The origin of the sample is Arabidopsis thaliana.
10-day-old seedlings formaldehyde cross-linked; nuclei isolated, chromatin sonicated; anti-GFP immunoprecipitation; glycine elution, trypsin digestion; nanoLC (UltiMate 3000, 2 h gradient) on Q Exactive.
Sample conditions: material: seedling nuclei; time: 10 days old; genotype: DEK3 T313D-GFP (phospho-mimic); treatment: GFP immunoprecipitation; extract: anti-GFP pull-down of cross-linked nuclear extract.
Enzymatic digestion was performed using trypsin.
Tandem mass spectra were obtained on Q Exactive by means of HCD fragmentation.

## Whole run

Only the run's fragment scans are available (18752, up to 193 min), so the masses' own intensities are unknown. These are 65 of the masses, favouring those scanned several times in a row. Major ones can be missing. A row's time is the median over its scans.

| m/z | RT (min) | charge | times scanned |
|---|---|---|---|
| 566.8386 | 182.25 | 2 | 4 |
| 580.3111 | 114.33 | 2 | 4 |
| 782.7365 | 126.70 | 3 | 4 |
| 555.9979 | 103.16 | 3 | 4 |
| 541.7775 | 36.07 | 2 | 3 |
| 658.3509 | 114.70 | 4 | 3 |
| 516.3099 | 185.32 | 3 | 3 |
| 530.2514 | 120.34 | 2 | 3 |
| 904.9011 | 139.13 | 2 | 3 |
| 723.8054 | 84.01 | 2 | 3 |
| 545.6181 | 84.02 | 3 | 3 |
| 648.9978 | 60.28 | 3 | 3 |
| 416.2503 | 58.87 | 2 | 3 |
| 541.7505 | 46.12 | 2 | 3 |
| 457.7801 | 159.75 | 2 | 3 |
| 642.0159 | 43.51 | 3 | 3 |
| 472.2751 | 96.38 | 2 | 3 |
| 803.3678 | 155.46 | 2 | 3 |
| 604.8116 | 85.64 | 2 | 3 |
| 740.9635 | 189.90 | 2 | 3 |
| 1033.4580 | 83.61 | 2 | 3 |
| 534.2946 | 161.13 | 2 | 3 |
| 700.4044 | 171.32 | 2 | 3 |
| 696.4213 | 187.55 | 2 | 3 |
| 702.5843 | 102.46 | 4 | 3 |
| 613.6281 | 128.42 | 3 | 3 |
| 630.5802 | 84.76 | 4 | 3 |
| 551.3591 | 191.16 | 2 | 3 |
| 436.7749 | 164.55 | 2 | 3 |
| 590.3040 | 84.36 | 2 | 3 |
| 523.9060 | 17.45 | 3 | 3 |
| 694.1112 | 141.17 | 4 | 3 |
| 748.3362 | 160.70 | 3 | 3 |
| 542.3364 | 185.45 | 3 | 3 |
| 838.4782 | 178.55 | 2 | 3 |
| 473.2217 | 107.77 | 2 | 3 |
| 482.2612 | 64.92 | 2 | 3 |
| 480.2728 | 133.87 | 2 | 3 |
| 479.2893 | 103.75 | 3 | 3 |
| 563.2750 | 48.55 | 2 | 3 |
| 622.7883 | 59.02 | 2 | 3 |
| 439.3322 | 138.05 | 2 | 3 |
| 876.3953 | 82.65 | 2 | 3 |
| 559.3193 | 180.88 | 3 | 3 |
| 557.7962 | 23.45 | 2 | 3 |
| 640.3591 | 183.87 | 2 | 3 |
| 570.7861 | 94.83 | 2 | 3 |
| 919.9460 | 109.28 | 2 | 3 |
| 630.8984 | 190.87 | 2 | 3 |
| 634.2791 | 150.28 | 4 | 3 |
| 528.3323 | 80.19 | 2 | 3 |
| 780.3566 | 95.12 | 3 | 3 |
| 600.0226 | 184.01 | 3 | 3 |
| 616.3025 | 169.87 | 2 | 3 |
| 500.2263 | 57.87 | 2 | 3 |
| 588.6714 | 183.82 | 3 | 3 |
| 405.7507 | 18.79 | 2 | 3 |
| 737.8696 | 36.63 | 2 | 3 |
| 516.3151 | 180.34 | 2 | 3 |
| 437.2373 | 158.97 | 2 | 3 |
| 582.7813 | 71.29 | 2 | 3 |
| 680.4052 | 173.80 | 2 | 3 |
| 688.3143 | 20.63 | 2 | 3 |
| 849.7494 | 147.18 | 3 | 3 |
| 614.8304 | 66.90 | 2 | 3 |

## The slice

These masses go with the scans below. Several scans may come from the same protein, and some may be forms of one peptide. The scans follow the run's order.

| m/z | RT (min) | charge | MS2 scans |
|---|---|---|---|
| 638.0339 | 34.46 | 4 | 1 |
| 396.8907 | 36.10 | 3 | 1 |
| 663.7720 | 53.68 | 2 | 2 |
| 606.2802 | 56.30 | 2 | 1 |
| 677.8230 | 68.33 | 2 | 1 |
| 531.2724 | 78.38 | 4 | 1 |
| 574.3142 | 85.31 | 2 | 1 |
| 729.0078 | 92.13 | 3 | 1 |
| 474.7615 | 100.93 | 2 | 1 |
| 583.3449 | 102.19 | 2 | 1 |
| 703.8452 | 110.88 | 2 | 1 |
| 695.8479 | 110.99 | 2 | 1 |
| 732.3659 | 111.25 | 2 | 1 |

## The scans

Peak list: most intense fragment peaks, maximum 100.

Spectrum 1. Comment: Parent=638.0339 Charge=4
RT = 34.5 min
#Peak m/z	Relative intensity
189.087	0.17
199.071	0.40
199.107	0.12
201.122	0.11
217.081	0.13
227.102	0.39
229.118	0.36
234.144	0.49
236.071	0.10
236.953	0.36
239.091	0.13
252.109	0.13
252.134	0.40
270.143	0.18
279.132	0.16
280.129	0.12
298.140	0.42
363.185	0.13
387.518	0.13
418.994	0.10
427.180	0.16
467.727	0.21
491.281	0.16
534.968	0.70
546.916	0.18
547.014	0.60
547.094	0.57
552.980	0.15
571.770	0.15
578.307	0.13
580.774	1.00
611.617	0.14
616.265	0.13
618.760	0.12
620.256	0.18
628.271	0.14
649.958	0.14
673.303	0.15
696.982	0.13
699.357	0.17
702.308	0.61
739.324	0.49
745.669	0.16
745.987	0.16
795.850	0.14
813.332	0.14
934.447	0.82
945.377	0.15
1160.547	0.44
Ions assigned:
234.144 y(2)
363.185 y(3)
491.281 y(4)
934.447 y(8)
467.727 y(8)++
1160.547 y(10)
580.774 y(10)++
387.518 y(10)+++
673.303 y(18)+++
217.081 b(2)
571.770 y(10)-H2O++
199.071 b(2)-H2O
298.140 b(3)-H2O
427.180 b(4)-H2O
189.087 a(2)
199.107 internal PE-CO
201.122 internal VE-CO
227.102 internal PE
229.118 internal VE
Possible sequences:
1) ESVESADNKDAENPEGEQEKESK	0.90
Source protein: DEK domain-containing chromatin-associated protein 4 (DEK4, F4K4Y5)

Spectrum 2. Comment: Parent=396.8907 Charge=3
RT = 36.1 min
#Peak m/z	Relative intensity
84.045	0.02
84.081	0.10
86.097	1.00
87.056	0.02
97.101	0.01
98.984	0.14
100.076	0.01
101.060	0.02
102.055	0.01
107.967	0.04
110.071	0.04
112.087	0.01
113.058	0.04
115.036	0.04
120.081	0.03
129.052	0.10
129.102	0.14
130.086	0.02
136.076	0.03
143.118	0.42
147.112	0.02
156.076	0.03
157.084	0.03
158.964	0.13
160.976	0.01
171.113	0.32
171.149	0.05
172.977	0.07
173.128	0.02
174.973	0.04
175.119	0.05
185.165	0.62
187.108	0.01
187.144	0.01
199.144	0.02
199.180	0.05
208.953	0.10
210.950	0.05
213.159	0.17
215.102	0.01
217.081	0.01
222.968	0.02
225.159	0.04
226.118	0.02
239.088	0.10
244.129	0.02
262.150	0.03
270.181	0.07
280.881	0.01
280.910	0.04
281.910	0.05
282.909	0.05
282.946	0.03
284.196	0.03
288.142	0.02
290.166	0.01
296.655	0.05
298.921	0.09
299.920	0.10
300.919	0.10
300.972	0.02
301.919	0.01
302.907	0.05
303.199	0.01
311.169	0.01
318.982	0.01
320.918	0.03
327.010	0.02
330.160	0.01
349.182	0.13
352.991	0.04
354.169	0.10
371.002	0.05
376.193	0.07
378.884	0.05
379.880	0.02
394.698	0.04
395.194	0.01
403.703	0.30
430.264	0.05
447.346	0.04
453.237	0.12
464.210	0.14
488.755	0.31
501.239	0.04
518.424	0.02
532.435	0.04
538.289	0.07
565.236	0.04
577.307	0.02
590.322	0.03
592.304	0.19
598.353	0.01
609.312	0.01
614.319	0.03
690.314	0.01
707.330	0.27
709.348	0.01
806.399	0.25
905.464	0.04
Ions assigned:
175.119 y(1)
262.150 y(2)
349.182 y(3)
464.210 y(4)
592.304 y(5)
296.655 y(5)++
707.330 y(6)
354.169 y(6)++
806.399 y(7)
403.703 y(7)++
905.464 y(8)
453.237 y(8)++
488.755 y(9)++
538.289 y(10)++
213.159 b(2)
284.196 b(3)
288.142 y(5)-NH3++
394.698 y(7)-H2O++
395.194 y(7)-NH3++
185.165 a(2)
143.118 internal VA-CO
171.113 internal VA
171.149 internal VV-CO
187.108 internal VD-CO
199.144 internal VV
215.102 internal VD
244.129 internal DK
270.181 internal VAV
84.081 imm. K-NH3
86.097 imm. L/I
112.087 imm. R-NH3
Possible sequences:
1) LVAVVDKDSSR	0.99
Source protein: DEK domain-containing chromatin-associated protein 4 (DEK4, F4K4Y5)

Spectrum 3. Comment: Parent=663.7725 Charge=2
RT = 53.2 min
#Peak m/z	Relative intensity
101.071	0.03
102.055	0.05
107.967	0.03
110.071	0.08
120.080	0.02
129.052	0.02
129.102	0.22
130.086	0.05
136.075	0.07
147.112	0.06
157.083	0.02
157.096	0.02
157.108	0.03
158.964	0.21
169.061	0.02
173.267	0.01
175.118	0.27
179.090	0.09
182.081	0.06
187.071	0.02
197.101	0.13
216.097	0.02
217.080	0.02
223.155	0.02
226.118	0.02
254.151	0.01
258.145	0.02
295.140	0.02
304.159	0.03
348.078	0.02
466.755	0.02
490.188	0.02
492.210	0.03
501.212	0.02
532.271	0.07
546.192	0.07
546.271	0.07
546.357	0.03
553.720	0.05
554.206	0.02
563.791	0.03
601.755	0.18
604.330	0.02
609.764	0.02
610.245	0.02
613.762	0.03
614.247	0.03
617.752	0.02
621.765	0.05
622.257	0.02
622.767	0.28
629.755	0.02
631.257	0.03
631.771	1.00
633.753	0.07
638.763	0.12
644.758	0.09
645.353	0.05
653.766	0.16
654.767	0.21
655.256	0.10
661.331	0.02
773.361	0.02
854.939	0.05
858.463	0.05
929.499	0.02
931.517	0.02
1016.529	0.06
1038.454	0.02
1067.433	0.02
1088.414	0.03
Ions assigned: none made
Possible sequences: no peptide assigned

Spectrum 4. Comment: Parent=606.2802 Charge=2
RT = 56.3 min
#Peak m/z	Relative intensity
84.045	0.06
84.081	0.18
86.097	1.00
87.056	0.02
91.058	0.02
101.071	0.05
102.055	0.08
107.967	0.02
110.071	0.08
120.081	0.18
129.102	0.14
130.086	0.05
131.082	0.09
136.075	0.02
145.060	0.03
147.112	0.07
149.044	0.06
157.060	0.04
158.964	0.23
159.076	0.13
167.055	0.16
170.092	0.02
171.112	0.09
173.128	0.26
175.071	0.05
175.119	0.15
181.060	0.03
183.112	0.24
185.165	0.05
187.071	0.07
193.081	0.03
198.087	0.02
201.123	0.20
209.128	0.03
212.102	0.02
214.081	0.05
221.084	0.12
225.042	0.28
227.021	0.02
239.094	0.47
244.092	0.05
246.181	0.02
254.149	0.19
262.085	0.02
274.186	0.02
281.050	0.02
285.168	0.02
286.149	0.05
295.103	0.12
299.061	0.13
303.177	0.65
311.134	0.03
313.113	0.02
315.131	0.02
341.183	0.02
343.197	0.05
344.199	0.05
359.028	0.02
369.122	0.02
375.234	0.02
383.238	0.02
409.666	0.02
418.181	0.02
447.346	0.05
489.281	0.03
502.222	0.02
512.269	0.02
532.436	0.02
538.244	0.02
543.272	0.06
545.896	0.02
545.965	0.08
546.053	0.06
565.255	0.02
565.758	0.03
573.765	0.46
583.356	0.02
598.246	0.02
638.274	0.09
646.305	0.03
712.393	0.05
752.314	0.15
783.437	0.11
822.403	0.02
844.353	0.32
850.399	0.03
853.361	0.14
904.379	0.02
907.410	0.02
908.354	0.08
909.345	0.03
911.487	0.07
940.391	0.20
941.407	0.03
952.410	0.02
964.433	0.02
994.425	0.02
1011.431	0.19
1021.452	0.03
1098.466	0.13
Ions assigned:
175.119 y(1)
274.186 y(2)
375.234 y(3)
489.281 y(4)
638.274 y(5)
752.314 y(6)
853.361 y(7)
940.391 y(8)
1011.431 y(9)
1098.466 y(10)
201.123 b(2)
418.181 y(7)-H2O++
183.112 b(2)-H2O
254.149 b(3)-H2O
341.183 b(4)-H2O
173.128 a(2)
86.097 imm. L/I
87.056 imm. N
Possible sequences:
1) ISASTNC[+45.9877]NTVR	0.90
Source protein: Non-specific lipid-transfer protein 2 (LTP2, Q9S7I3)

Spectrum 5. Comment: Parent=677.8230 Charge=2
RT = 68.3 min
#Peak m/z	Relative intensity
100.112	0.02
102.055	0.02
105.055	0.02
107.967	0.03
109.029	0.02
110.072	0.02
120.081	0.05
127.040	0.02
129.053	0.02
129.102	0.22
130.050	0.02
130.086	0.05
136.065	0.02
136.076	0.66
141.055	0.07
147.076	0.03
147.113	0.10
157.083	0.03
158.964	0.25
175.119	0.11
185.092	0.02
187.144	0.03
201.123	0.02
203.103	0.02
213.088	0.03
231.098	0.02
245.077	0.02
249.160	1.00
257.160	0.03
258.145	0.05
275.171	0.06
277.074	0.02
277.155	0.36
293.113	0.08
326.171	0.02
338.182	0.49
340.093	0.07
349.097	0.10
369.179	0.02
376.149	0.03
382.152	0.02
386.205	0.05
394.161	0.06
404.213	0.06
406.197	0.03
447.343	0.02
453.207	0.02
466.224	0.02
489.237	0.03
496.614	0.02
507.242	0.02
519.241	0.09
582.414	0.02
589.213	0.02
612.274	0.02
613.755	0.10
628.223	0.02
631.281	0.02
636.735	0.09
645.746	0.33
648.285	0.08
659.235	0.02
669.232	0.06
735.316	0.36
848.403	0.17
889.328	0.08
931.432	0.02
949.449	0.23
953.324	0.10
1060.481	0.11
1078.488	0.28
Ions assigned:
147.113 y(1)
275.171 y(2)
404.213 y(3)
519.241 y(4)
648.285 y(5)
735.316 y(6)
848.403 y(7)
949.449 y(8)
1078.488 y(9)
277.155 b(2)
406.197 b(3)
507.242 b(4)
129.102 y(1)-H2O
130.086 y(1)-NH3
257.160 y(2)-H2O
258.145 y(2)-NH3
386.205 y(3)-H2O
931.432 y(8)-H2O
466.224 y(8)-H2O++
1060.481 y(9)-H2O
612.274 y(10)-H2O++
489.237 b(4)-H2O
249.160 a(2)
201.123 internal LS
203.103 internal ET-CO
213.088 internal ET-H2O
231.098 internal ET
245.077 internal ED
293.113 internal YE
376.149 internal YET-H2O
394.161 internal YET
102.055 imm. E
136.076 imm. Y
Possible sequences:
1) LYETLSEDEQK	0.99
Source protein: Oil body-associated protein 2C (OBAP2C, Q9C7N3)

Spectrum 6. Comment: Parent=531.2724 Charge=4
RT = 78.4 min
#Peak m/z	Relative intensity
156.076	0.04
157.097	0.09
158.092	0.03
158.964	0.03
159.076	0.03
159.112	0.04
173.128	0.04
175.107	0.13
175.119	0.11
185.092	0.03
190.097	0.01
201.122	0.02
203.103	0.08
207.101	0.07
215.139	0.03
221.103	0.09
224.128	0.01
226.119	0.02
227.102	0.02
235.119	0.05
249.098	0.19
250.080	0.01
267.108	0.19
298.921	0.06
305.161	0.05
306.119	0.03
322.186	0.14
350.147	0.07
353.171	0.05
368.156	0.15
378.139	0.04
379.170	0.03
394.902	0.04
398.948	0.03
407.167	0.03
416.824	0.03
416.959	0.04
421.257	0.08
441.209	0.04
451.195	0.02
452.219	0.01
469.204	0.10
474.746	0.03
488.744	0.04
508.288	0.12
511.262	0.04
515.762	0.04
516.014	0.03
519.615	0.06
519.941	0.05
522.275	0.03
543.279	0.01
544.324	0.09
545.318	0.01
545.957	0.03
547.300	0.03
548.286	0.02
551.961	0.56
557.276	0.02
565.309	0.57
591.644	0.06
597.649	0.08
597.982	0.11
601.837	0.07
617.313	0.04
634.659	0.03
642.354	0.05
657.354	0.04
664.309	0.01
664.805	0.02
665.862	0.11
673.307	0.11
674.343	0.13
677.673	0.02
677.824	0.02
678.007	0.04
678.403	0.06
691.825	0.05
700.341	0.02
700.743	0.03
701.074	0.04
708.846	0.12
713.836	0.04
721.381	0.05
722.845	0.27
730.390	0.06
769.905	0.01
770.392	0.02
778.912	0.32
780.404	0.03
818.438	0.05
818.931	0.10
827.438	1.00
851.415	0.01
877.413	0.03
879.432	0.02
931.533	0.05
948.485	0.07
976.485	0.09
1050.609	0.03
Ions assigned:
175.119 y(1)
322.186 y(2)
421.257 y(3)
508.288 y(4)
565.309 y(5)
678.403 y(6)
931.533 y(9)
544.324 y(10)++
601.837 y(11)++
665.862 y(12)++
730.390 y(13)++
778.912 y(14)++
519.615 y(14)+++
827.438 y(15)++
551.961 y(15)+++
597.649 y(16)+++
674.343 y(18)+++
203.103 b(2)
469.204 b(4)
673.307 b(12)++
722.845 b(13)++
851.415 b(16)++
158.092 y(1)-NH3
305.161 y(2)-NH3
547.300 y(5)-H2O
548.286 y(5)-NH3
657.354 y(12)-NH3++
721.381 y(13)-H2O++
769.905 y(14)-H2O++
818.438 y(15)-H2O++
818.931 y(15)-NH3++
185.092 b(2)-H2O
451.195 b(4)-H2O
664.309 b(12)-H2O++
664.805 b(12)-NH3++
713.836 b(13)-H2O++
175.107 a(2)
441.209 a(4)
157.097 internal GV
227.102 internal PE
235.119 internal HP
249.098 internal EH-H2O
267.108 internal EH
350.147 internal TEH-H2O
368.156 internal TEH
597.982 y(16)+++ isotope
Possible sequences:
1) TTEHPPEQDRPGVIGSVFR	0.99
Source protein: Late embryogenesis abundant protein ECP63 (ECP63, Q9SKP0)

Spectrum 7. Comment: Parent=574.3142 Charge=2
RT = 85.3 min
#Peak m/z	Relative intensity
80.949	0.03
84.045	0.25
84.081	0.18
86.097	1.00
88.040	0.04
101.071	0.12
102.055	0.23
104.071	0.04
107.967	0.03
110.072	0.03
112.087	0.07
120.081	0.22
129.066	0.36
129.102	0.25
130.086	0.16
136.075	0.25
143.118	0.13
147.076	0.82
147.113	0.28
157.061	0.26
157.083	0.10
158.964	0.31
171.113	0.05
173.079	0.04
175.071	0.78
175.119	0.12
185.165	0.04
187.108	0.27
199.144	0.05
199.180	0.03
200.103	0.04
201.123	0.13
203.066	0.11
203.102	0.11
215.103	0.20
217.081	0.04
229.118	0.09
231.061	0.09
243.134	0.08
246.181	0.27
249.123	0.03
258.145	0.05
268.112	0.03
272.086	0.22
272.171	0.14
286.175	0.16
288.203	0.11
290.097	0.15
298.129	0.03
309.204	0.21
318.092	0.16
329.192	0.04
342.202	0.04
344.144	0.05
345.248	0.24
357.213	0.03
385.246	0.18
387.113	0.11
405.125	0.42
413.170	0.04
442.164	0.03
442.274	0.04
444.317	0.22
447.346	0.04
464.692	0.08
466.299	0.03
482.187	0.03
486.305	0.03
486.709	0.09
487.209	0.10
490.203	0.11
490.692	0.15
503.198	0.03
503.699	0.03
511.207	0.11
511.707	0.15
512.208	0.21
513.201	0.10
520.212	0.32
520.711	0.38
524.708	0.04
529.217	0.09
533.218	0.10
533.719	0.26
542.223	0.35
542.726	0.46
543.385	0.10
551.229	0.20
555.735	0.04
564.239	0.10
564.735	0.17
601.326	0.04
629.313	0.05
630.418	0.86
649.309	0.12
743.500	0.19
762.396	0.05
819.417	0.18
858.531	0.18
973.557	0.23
Ions assigned:
147.113 y(1)
246.181 y(2)
345.248 y(3)
444.317 y(4)
543.385 y(5)
630.418 y(6)
743.500 y(7)
858.531 y(8)
973.557 y(9)
175.071 b(2)
290.097 b(3)
405.125 b(4)
129.102 y(1)-H2O
130.086 y(1)-NH3
157.061 b(2)-H2O
272.086 b(3)-H2O
387.113 b(4)-H2O
147.076 a(2)
187.108 internal SV
199.144 internal VV
201.123 internal IS
203.066 internal SD
229.118 internal DI
231.061 internal DD
286.175 internal SVV
318.092 internal SDD
344.144 internal DDI
385.246 internal SVVV
84.081 imm. K-NH3
86.097 imm. L/I
88.040 imm. D
Possible sequences:
1) SSDDISVVVVK	0.99
Source protein: Probable protein phosphatase 2C 39 (At3g15260, Q9LDA7)

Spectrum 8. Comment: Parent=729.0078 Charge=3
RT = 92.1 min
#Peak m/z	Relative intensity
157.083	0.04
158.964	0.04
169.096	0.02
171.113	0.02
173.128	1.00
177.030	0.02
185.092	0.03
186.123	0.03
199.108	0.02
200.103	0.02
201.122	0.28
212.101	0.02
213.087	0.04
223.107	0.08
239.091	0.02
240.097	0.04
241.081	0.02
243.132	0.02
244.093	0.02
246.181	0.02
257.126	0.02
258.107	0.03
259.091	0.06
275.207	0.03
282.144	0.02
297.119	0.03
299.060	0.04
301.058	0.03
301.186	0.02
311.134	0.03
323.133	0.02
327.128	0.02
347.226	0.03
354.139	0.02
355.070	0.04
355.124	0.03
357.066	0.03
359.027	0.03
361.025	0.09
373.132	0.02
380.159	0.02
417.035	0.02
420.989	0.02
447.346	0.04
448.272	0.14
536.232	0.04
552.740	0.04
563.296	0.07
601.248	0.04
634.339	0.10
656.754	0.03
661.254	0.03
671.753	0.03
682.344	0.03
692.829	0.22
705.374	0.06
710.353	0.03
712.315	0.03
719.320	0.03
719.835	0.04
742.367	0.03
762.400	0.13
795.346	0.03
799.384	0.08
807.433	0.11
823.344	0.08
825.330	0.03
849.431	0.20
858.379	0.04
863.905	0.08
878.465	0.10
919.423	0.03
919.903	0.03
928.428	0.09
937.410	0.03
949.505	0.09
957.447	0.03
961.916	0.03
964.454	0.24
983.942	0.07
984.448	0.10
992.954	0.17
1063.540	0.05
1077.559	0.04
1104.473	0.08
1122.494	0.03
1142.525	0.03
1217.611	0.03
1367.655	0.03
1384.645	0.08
Ions assigned: none made
Possible sequences: no peptide assigned

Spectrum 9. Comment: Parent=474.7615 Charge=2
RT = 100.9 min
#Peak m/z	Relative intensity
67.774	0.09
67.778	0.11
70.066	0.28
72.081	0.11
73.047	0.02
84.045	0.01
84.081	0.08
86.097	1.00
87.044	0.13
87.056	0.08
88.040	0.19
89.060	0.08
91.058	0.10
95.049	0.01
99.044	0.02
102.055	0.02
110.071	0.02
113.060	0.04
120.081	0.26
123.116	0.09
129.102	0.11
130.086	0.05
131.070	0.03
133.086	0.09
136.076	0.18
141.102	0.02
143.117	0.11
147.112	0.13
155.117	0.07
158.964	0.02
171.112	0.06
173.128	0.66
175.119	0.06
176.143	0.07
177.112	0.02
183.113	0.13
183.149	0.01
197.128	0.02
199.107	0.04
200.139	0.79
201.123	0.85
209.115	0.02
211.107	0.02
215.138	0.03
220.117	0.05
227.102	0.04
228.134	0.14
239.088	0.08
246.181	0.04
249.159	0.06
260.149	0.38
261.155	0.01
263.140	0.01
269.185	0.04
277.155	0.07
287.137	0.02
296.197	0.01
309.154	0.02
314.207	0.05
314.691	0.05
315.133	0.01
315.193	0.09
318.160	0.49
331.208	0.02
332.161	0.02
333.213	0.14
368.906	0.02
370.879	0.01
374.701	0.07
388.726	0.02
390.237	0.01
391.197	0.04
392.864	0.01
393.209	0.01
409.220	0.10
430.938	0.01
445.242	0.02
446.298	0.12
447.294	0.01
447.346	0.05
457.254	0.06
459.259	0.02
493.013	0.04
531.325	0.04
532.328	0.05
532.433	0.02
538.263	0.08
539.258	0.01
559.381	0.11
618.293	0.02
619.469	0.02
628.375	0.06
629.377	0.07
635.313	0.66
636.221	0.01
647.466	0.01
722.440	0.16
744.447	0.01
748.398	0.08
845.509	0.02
Ions assigned:
175.119 y(1)
409.220 y(3)
538.263 y(4)
635.313 y(5)
318.160 y(5)++
748.398 y(6)
374.701 y(6)++
201.123 b(2)
314.207 b(3)
618.293 y(5)-NH3
309.154 y(5)-H2O++
183.113 b(2)-H2O
296.197 b(3)-H2O
173.128 a(2)
199.107 internal PE-CO
227.102 internal PE
70.066 imm. P
84.045 imm. E-H2O
86.097 imm. L/I
102.055 imm. E
120.081 imm. F
Possible sequences:
1) SLLPESFR	0.90
Source protein: hypothetical protein (At2g18050, A0A178VX64)

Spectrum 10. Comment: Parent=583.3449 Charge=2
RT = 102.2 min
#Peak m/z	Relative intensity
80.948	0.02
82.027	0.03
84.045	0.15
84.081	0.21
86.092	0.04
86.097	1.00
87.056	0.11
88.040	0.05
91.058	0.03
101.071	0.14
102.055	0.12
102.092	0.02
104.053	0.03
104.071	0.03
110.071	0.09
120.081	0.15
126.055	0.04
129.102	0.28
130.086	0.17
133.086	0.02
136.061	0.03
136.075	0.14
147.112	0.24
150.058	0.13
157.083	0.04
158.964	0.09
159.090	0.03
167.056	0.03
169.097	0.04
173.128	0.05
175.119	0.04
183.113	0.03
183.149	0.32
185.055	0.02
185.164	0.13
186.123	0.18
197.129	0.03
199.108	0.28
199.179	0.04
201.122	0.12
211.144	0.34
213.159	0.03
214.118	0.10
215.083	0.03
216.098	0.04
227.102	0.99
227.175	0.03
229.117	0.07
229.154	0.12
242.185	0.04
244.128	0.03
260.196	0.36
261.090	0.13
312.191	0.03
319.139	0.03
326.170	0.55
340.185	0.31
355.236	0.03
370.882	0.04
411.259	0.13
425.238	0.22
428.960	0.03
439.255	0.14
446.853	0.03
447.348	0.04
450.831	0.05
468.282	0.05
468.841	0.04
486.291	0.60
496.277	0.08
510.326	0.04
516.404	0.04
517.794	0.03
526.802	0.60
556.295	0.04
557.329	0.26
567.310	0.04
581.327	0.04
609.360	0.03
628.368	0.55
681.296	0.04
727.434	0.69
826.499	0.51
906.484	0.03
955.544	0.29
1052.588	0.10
Ions assigned:
147.112 y(1)
260.196 y(2)
486.291 y(4)
557.329 y(5)
628.368 y(6)
727.434 y(7)
826.499 y(8)
955.544 y(9)
1052.588 y(10)
526.802 y(10)++
211.144 b(2)
340.185 b(3)
439.255 b(4)
609.360 b(6)
906.484 b(9)
129.102 y(1)-H2O
130.086 y(1)-NH3
242.185 y(2)-H2O
468.282 y(4)-H2O
517.794 y(10)-H2O++
183.149 a(2)
312.191 a(3)
411.259 a(4)
169.097 internal AP
199.108 internal PE-CO
201.122 internal EV-CO
227.102 internal PE
229.117 internal EV
326.170 internal PEV
425.238 internal PEVV
496.277 internal PEVVA
567.310 internal PEVVAA
84.045 imm. E-H2O
84.081 imm. K-NH3
86.097 imm. L/I
102.055 imm. E
Possible sequences:
1) LPEVVAAPELK	0.99
Source protein: Oil body-associated protein 2C (OBAP2C, Q9C7N3)

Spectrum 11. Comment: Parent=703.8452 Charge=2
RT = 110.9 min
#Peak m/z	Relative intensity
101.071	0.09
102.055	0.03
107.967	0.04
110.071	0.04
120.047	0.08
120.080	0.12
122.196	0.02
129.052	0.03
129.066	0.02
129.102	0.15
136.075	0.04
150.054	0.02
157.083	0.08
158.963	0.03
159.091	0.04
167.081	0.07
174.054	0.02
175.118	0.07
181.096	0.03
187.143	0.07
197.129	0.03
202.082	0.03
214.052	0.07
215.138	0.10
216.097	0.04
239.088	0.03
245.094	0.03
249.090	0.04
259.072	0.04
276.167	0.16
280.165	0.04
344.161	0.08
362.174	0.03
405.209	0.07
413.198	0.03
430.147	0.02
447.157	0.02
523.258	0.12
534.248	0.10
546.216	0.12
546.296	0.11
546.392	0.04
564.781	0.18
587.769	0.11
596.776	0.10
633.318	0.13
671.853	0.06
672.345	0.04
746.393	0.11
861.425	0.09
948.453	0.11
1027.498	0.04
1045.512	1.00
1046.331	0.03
Ions assigned:
175.118 y(1)
276.167 y(2)
405.209 y(3)
534.248 y(4)
633.318 y(5)
746.393 y(6)
861.425 y(7)
948.453 y(8)
1045.512 y(9)
523.258 y(9)++
596.776 y(10)++
215.138 b(2)
362.174 b(3)
1027.498 y(9)-H2O
564.781 y(10)-CH4SO++
587.769 y(10)-H2O++
197.129 b(2)-H2O
344.161 b(3)-H2O
187.143 a(2)
245.094 internal M[+15.9949]P
249.090 internal TM[+15.9949]
413.198 internal PSDI
102.055 imm. E
Possible sequences:
1) LTM[+15.9949]PSDIVEETR	0.99
Source protein: Late embryogenesis abundant protein ECP63 (ECP63, Q9SKP0)

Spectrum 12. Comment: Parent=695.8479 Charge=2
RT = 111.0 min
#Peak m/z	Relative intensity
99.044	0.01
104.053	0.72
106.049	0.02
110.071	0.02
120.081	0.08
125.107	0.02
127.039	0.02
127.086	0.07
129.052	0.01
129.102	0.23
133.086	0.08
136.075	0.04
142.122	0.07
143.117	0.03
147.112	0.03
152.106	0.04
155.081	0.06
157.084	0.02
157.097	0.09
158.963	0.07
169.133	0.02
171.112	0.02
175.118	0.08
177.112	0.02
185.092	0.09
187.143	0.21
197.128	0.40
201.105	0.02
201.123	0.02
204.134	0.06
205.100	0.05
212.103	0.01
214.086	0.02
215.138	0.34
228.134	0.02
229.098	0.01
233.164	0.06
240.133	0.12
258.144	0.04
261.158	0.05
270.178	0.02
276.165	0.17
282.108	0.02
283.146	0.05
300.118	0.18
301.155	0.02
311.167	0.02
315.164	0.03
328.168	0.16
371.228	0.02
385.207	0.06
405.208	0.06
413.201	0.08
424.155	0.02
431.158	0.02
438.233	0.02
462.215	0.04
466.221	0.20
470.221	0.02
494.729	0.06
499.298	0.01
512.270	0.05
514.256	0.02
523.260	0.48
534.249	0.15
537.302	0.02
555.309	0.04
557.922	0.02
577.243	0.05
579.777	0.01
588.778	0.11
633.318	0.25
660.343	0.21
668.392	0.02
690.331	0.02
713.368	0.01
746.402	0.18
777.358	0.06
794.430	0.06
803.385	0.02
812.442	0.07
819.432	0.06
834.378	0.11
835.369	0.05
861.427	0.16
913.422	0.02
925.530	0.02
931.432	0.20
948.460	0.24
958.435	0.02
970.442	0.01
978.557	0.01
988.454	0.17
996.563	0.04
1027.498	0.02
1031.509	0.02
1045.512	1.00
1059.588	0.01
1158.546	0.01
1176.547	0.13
Against scan 11, the neutral mass is about 15.99 Da lighter. Recurring here: scan 11's y(3), y(4), y(5), y(6), y(7), y(8), y(9) and y(9)++. Shifted by that mass, divided by the ion's charge: that scan's y(10)++ to 588.778.
Ions assigned:
175.118 y(1)
276.165 y(2)
405.208 y(3)
534.249 y(4)
633.318 y(5)
746.402 y(6)
861.427 y(7)
948.460 y(8)
1045.512 y(9)
523.260 y(9)++
1176.547 y(10)
588.778 y(10)++
215.138 b(2)
931.432 y(8)-NH3
466.221 y(8)-NH3++
1027.498 y(9)-H2O
514.256 y(9)-H2O++
1158.546 y(10)-H2O
579.777 y(10)-H2O++
197.128 b(2)-H2O
328.168 b(3)-H2O
187.143 a(2)
157.097 internal PS-CO
185.092 internal PS
201.105 internal MP-CO
229.098 internal MP
282.108 internal PSD-H2O
300.118 internal PSD
413.201 internal PSDI
431.158 internal MPSD
512.270 internal PSDIV
104.053 imm. M
Possible sequences:
1) LTMPSDIVEETR	0.99
Source protein: Late embryogenesis abundant protein ECP63 (ECP63, Q9SKP0)

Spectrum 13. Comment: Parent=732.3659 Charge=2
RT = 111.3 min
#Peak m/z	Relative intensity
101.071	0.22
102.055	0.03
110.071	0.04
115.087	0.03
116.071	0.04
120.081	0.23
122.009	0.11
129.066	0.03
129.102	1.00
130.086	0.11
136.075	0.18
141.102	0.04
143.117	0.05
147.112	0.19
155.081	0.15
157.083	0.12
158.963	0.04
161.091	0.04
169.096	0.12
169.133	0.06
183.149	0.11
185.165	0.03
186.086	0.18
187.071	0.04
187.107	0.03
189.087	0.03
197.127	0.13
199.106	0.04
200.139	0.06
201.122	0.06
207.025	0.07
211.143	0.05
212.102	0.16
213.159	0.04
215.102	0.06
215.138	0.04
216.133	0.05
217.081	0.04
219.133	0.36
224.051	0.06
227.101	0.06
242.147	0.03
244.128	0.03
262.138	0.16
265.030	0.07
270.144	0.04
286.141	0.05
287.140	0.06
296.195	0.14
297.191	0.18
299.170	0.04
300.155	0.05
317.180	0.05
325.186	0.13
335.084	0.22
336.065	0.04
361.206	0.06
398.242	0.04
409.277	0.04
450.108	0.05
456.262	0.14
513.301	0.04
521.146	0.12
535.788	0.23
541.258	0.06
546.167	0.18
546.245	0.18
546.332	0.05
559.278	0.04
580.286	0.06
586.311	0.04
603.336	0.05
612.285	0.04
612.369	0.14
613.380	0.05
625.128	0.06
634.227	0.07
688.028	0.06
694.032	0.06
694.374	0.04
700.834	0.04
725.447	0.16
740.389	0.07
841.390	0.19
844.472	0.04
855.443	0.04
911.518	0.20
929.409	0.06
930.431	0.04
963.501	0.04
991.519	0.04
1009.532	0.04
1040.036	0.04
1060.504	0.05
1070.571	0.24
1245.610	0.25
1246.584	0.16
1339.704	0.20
Ions assigned:
219.133 y(2)
189.087 b(2)
317.180 b(3)
513.301 b(5)
612.369 b(6)
725.447 b(7)
911.518 b(9)
456.262 b(9)++
1060.504 b(10)
559.278 b(11)++
201.122 y(2)-H2O
299.170 b(3)-H2O
300.155 b(3)-NH3
161.091 a(2)
101.071 imm. Q
Possible sequences:
1) TSKPVVIADC[+45.9877]GQIS	0.90
Source protein: Peptidyl-prolyl cis-trans isomerase CYP19-1 (CYP19-1, Q38900)
Likely interfering peptide: IPGGLSEAKPATPEIQEIVDK (3+, m/z 731.40): y(1) 147.112, b(2) 211.143, y(2) 262.138, b(4) 325.186, y(3) 361.206, y(5) 603.336, y(7) 844.472, y(9) 1070.571, y(12) 1339.704

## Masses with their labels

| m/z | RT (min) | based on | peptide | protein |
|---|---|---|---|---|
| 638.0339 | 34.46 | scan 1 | ESVESADNKDAENPEGEQEKESK | DEK4 |
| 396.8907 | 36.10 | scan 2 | LVAVVDKDSSR | DEK4 |
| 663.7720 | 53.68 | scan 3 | unknown | - |
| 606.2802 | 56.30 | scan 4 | ISASTNC[+45.9877]NTVR | LTP2 |
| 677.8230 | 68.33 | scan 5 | LYETLSEDEQK | OBAP2C |
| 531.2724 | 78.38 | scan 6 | TTEHPPEQDRPGVIGSVFR | ECP63 |
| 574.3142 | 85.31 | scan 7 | SSDDISVVVVK | At3g15260 |
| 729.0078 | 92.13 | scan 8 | unknown | - |
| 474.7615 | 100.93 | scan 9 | SLLPESFR | hypothetical protein (A0A178VX64) |
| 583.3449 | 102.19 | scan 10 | LPEVVAAPELK | OBAP2C |
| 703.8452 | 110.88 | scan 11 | LTM[+15.9949]PSDIVEETR | ECP63 |
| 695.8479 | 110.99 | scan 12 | LTMPSDIVEETR | ECP63 |
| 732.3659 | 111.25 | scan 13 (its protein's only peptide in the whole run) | TSKPVVIADC[+45.9877]GQIS | CYP19-1 (rests on one peptide) |

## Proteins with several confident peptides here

- Scans 1 and 2: 2 peptides of DEK domain-containing chromatin-associated protein 4 (DEK4, F4K4Y5). These scans cover residues 125-147 and 342-352 of its 778 residues.
- Scans 5 and 10: 2 peptides of Oil body-associated protein 2C (OBAP2C, Q9C7N3). These scans cover residues 96-106 and 125-135 of its 237 residues.
- Scans 6, 11 and 12: 2 peptides of Late embryogenesis abundant protein ECP63 (ECP63, Q9SKP0). These scans cover residues 42-60 and 380-391 of its 448 residues.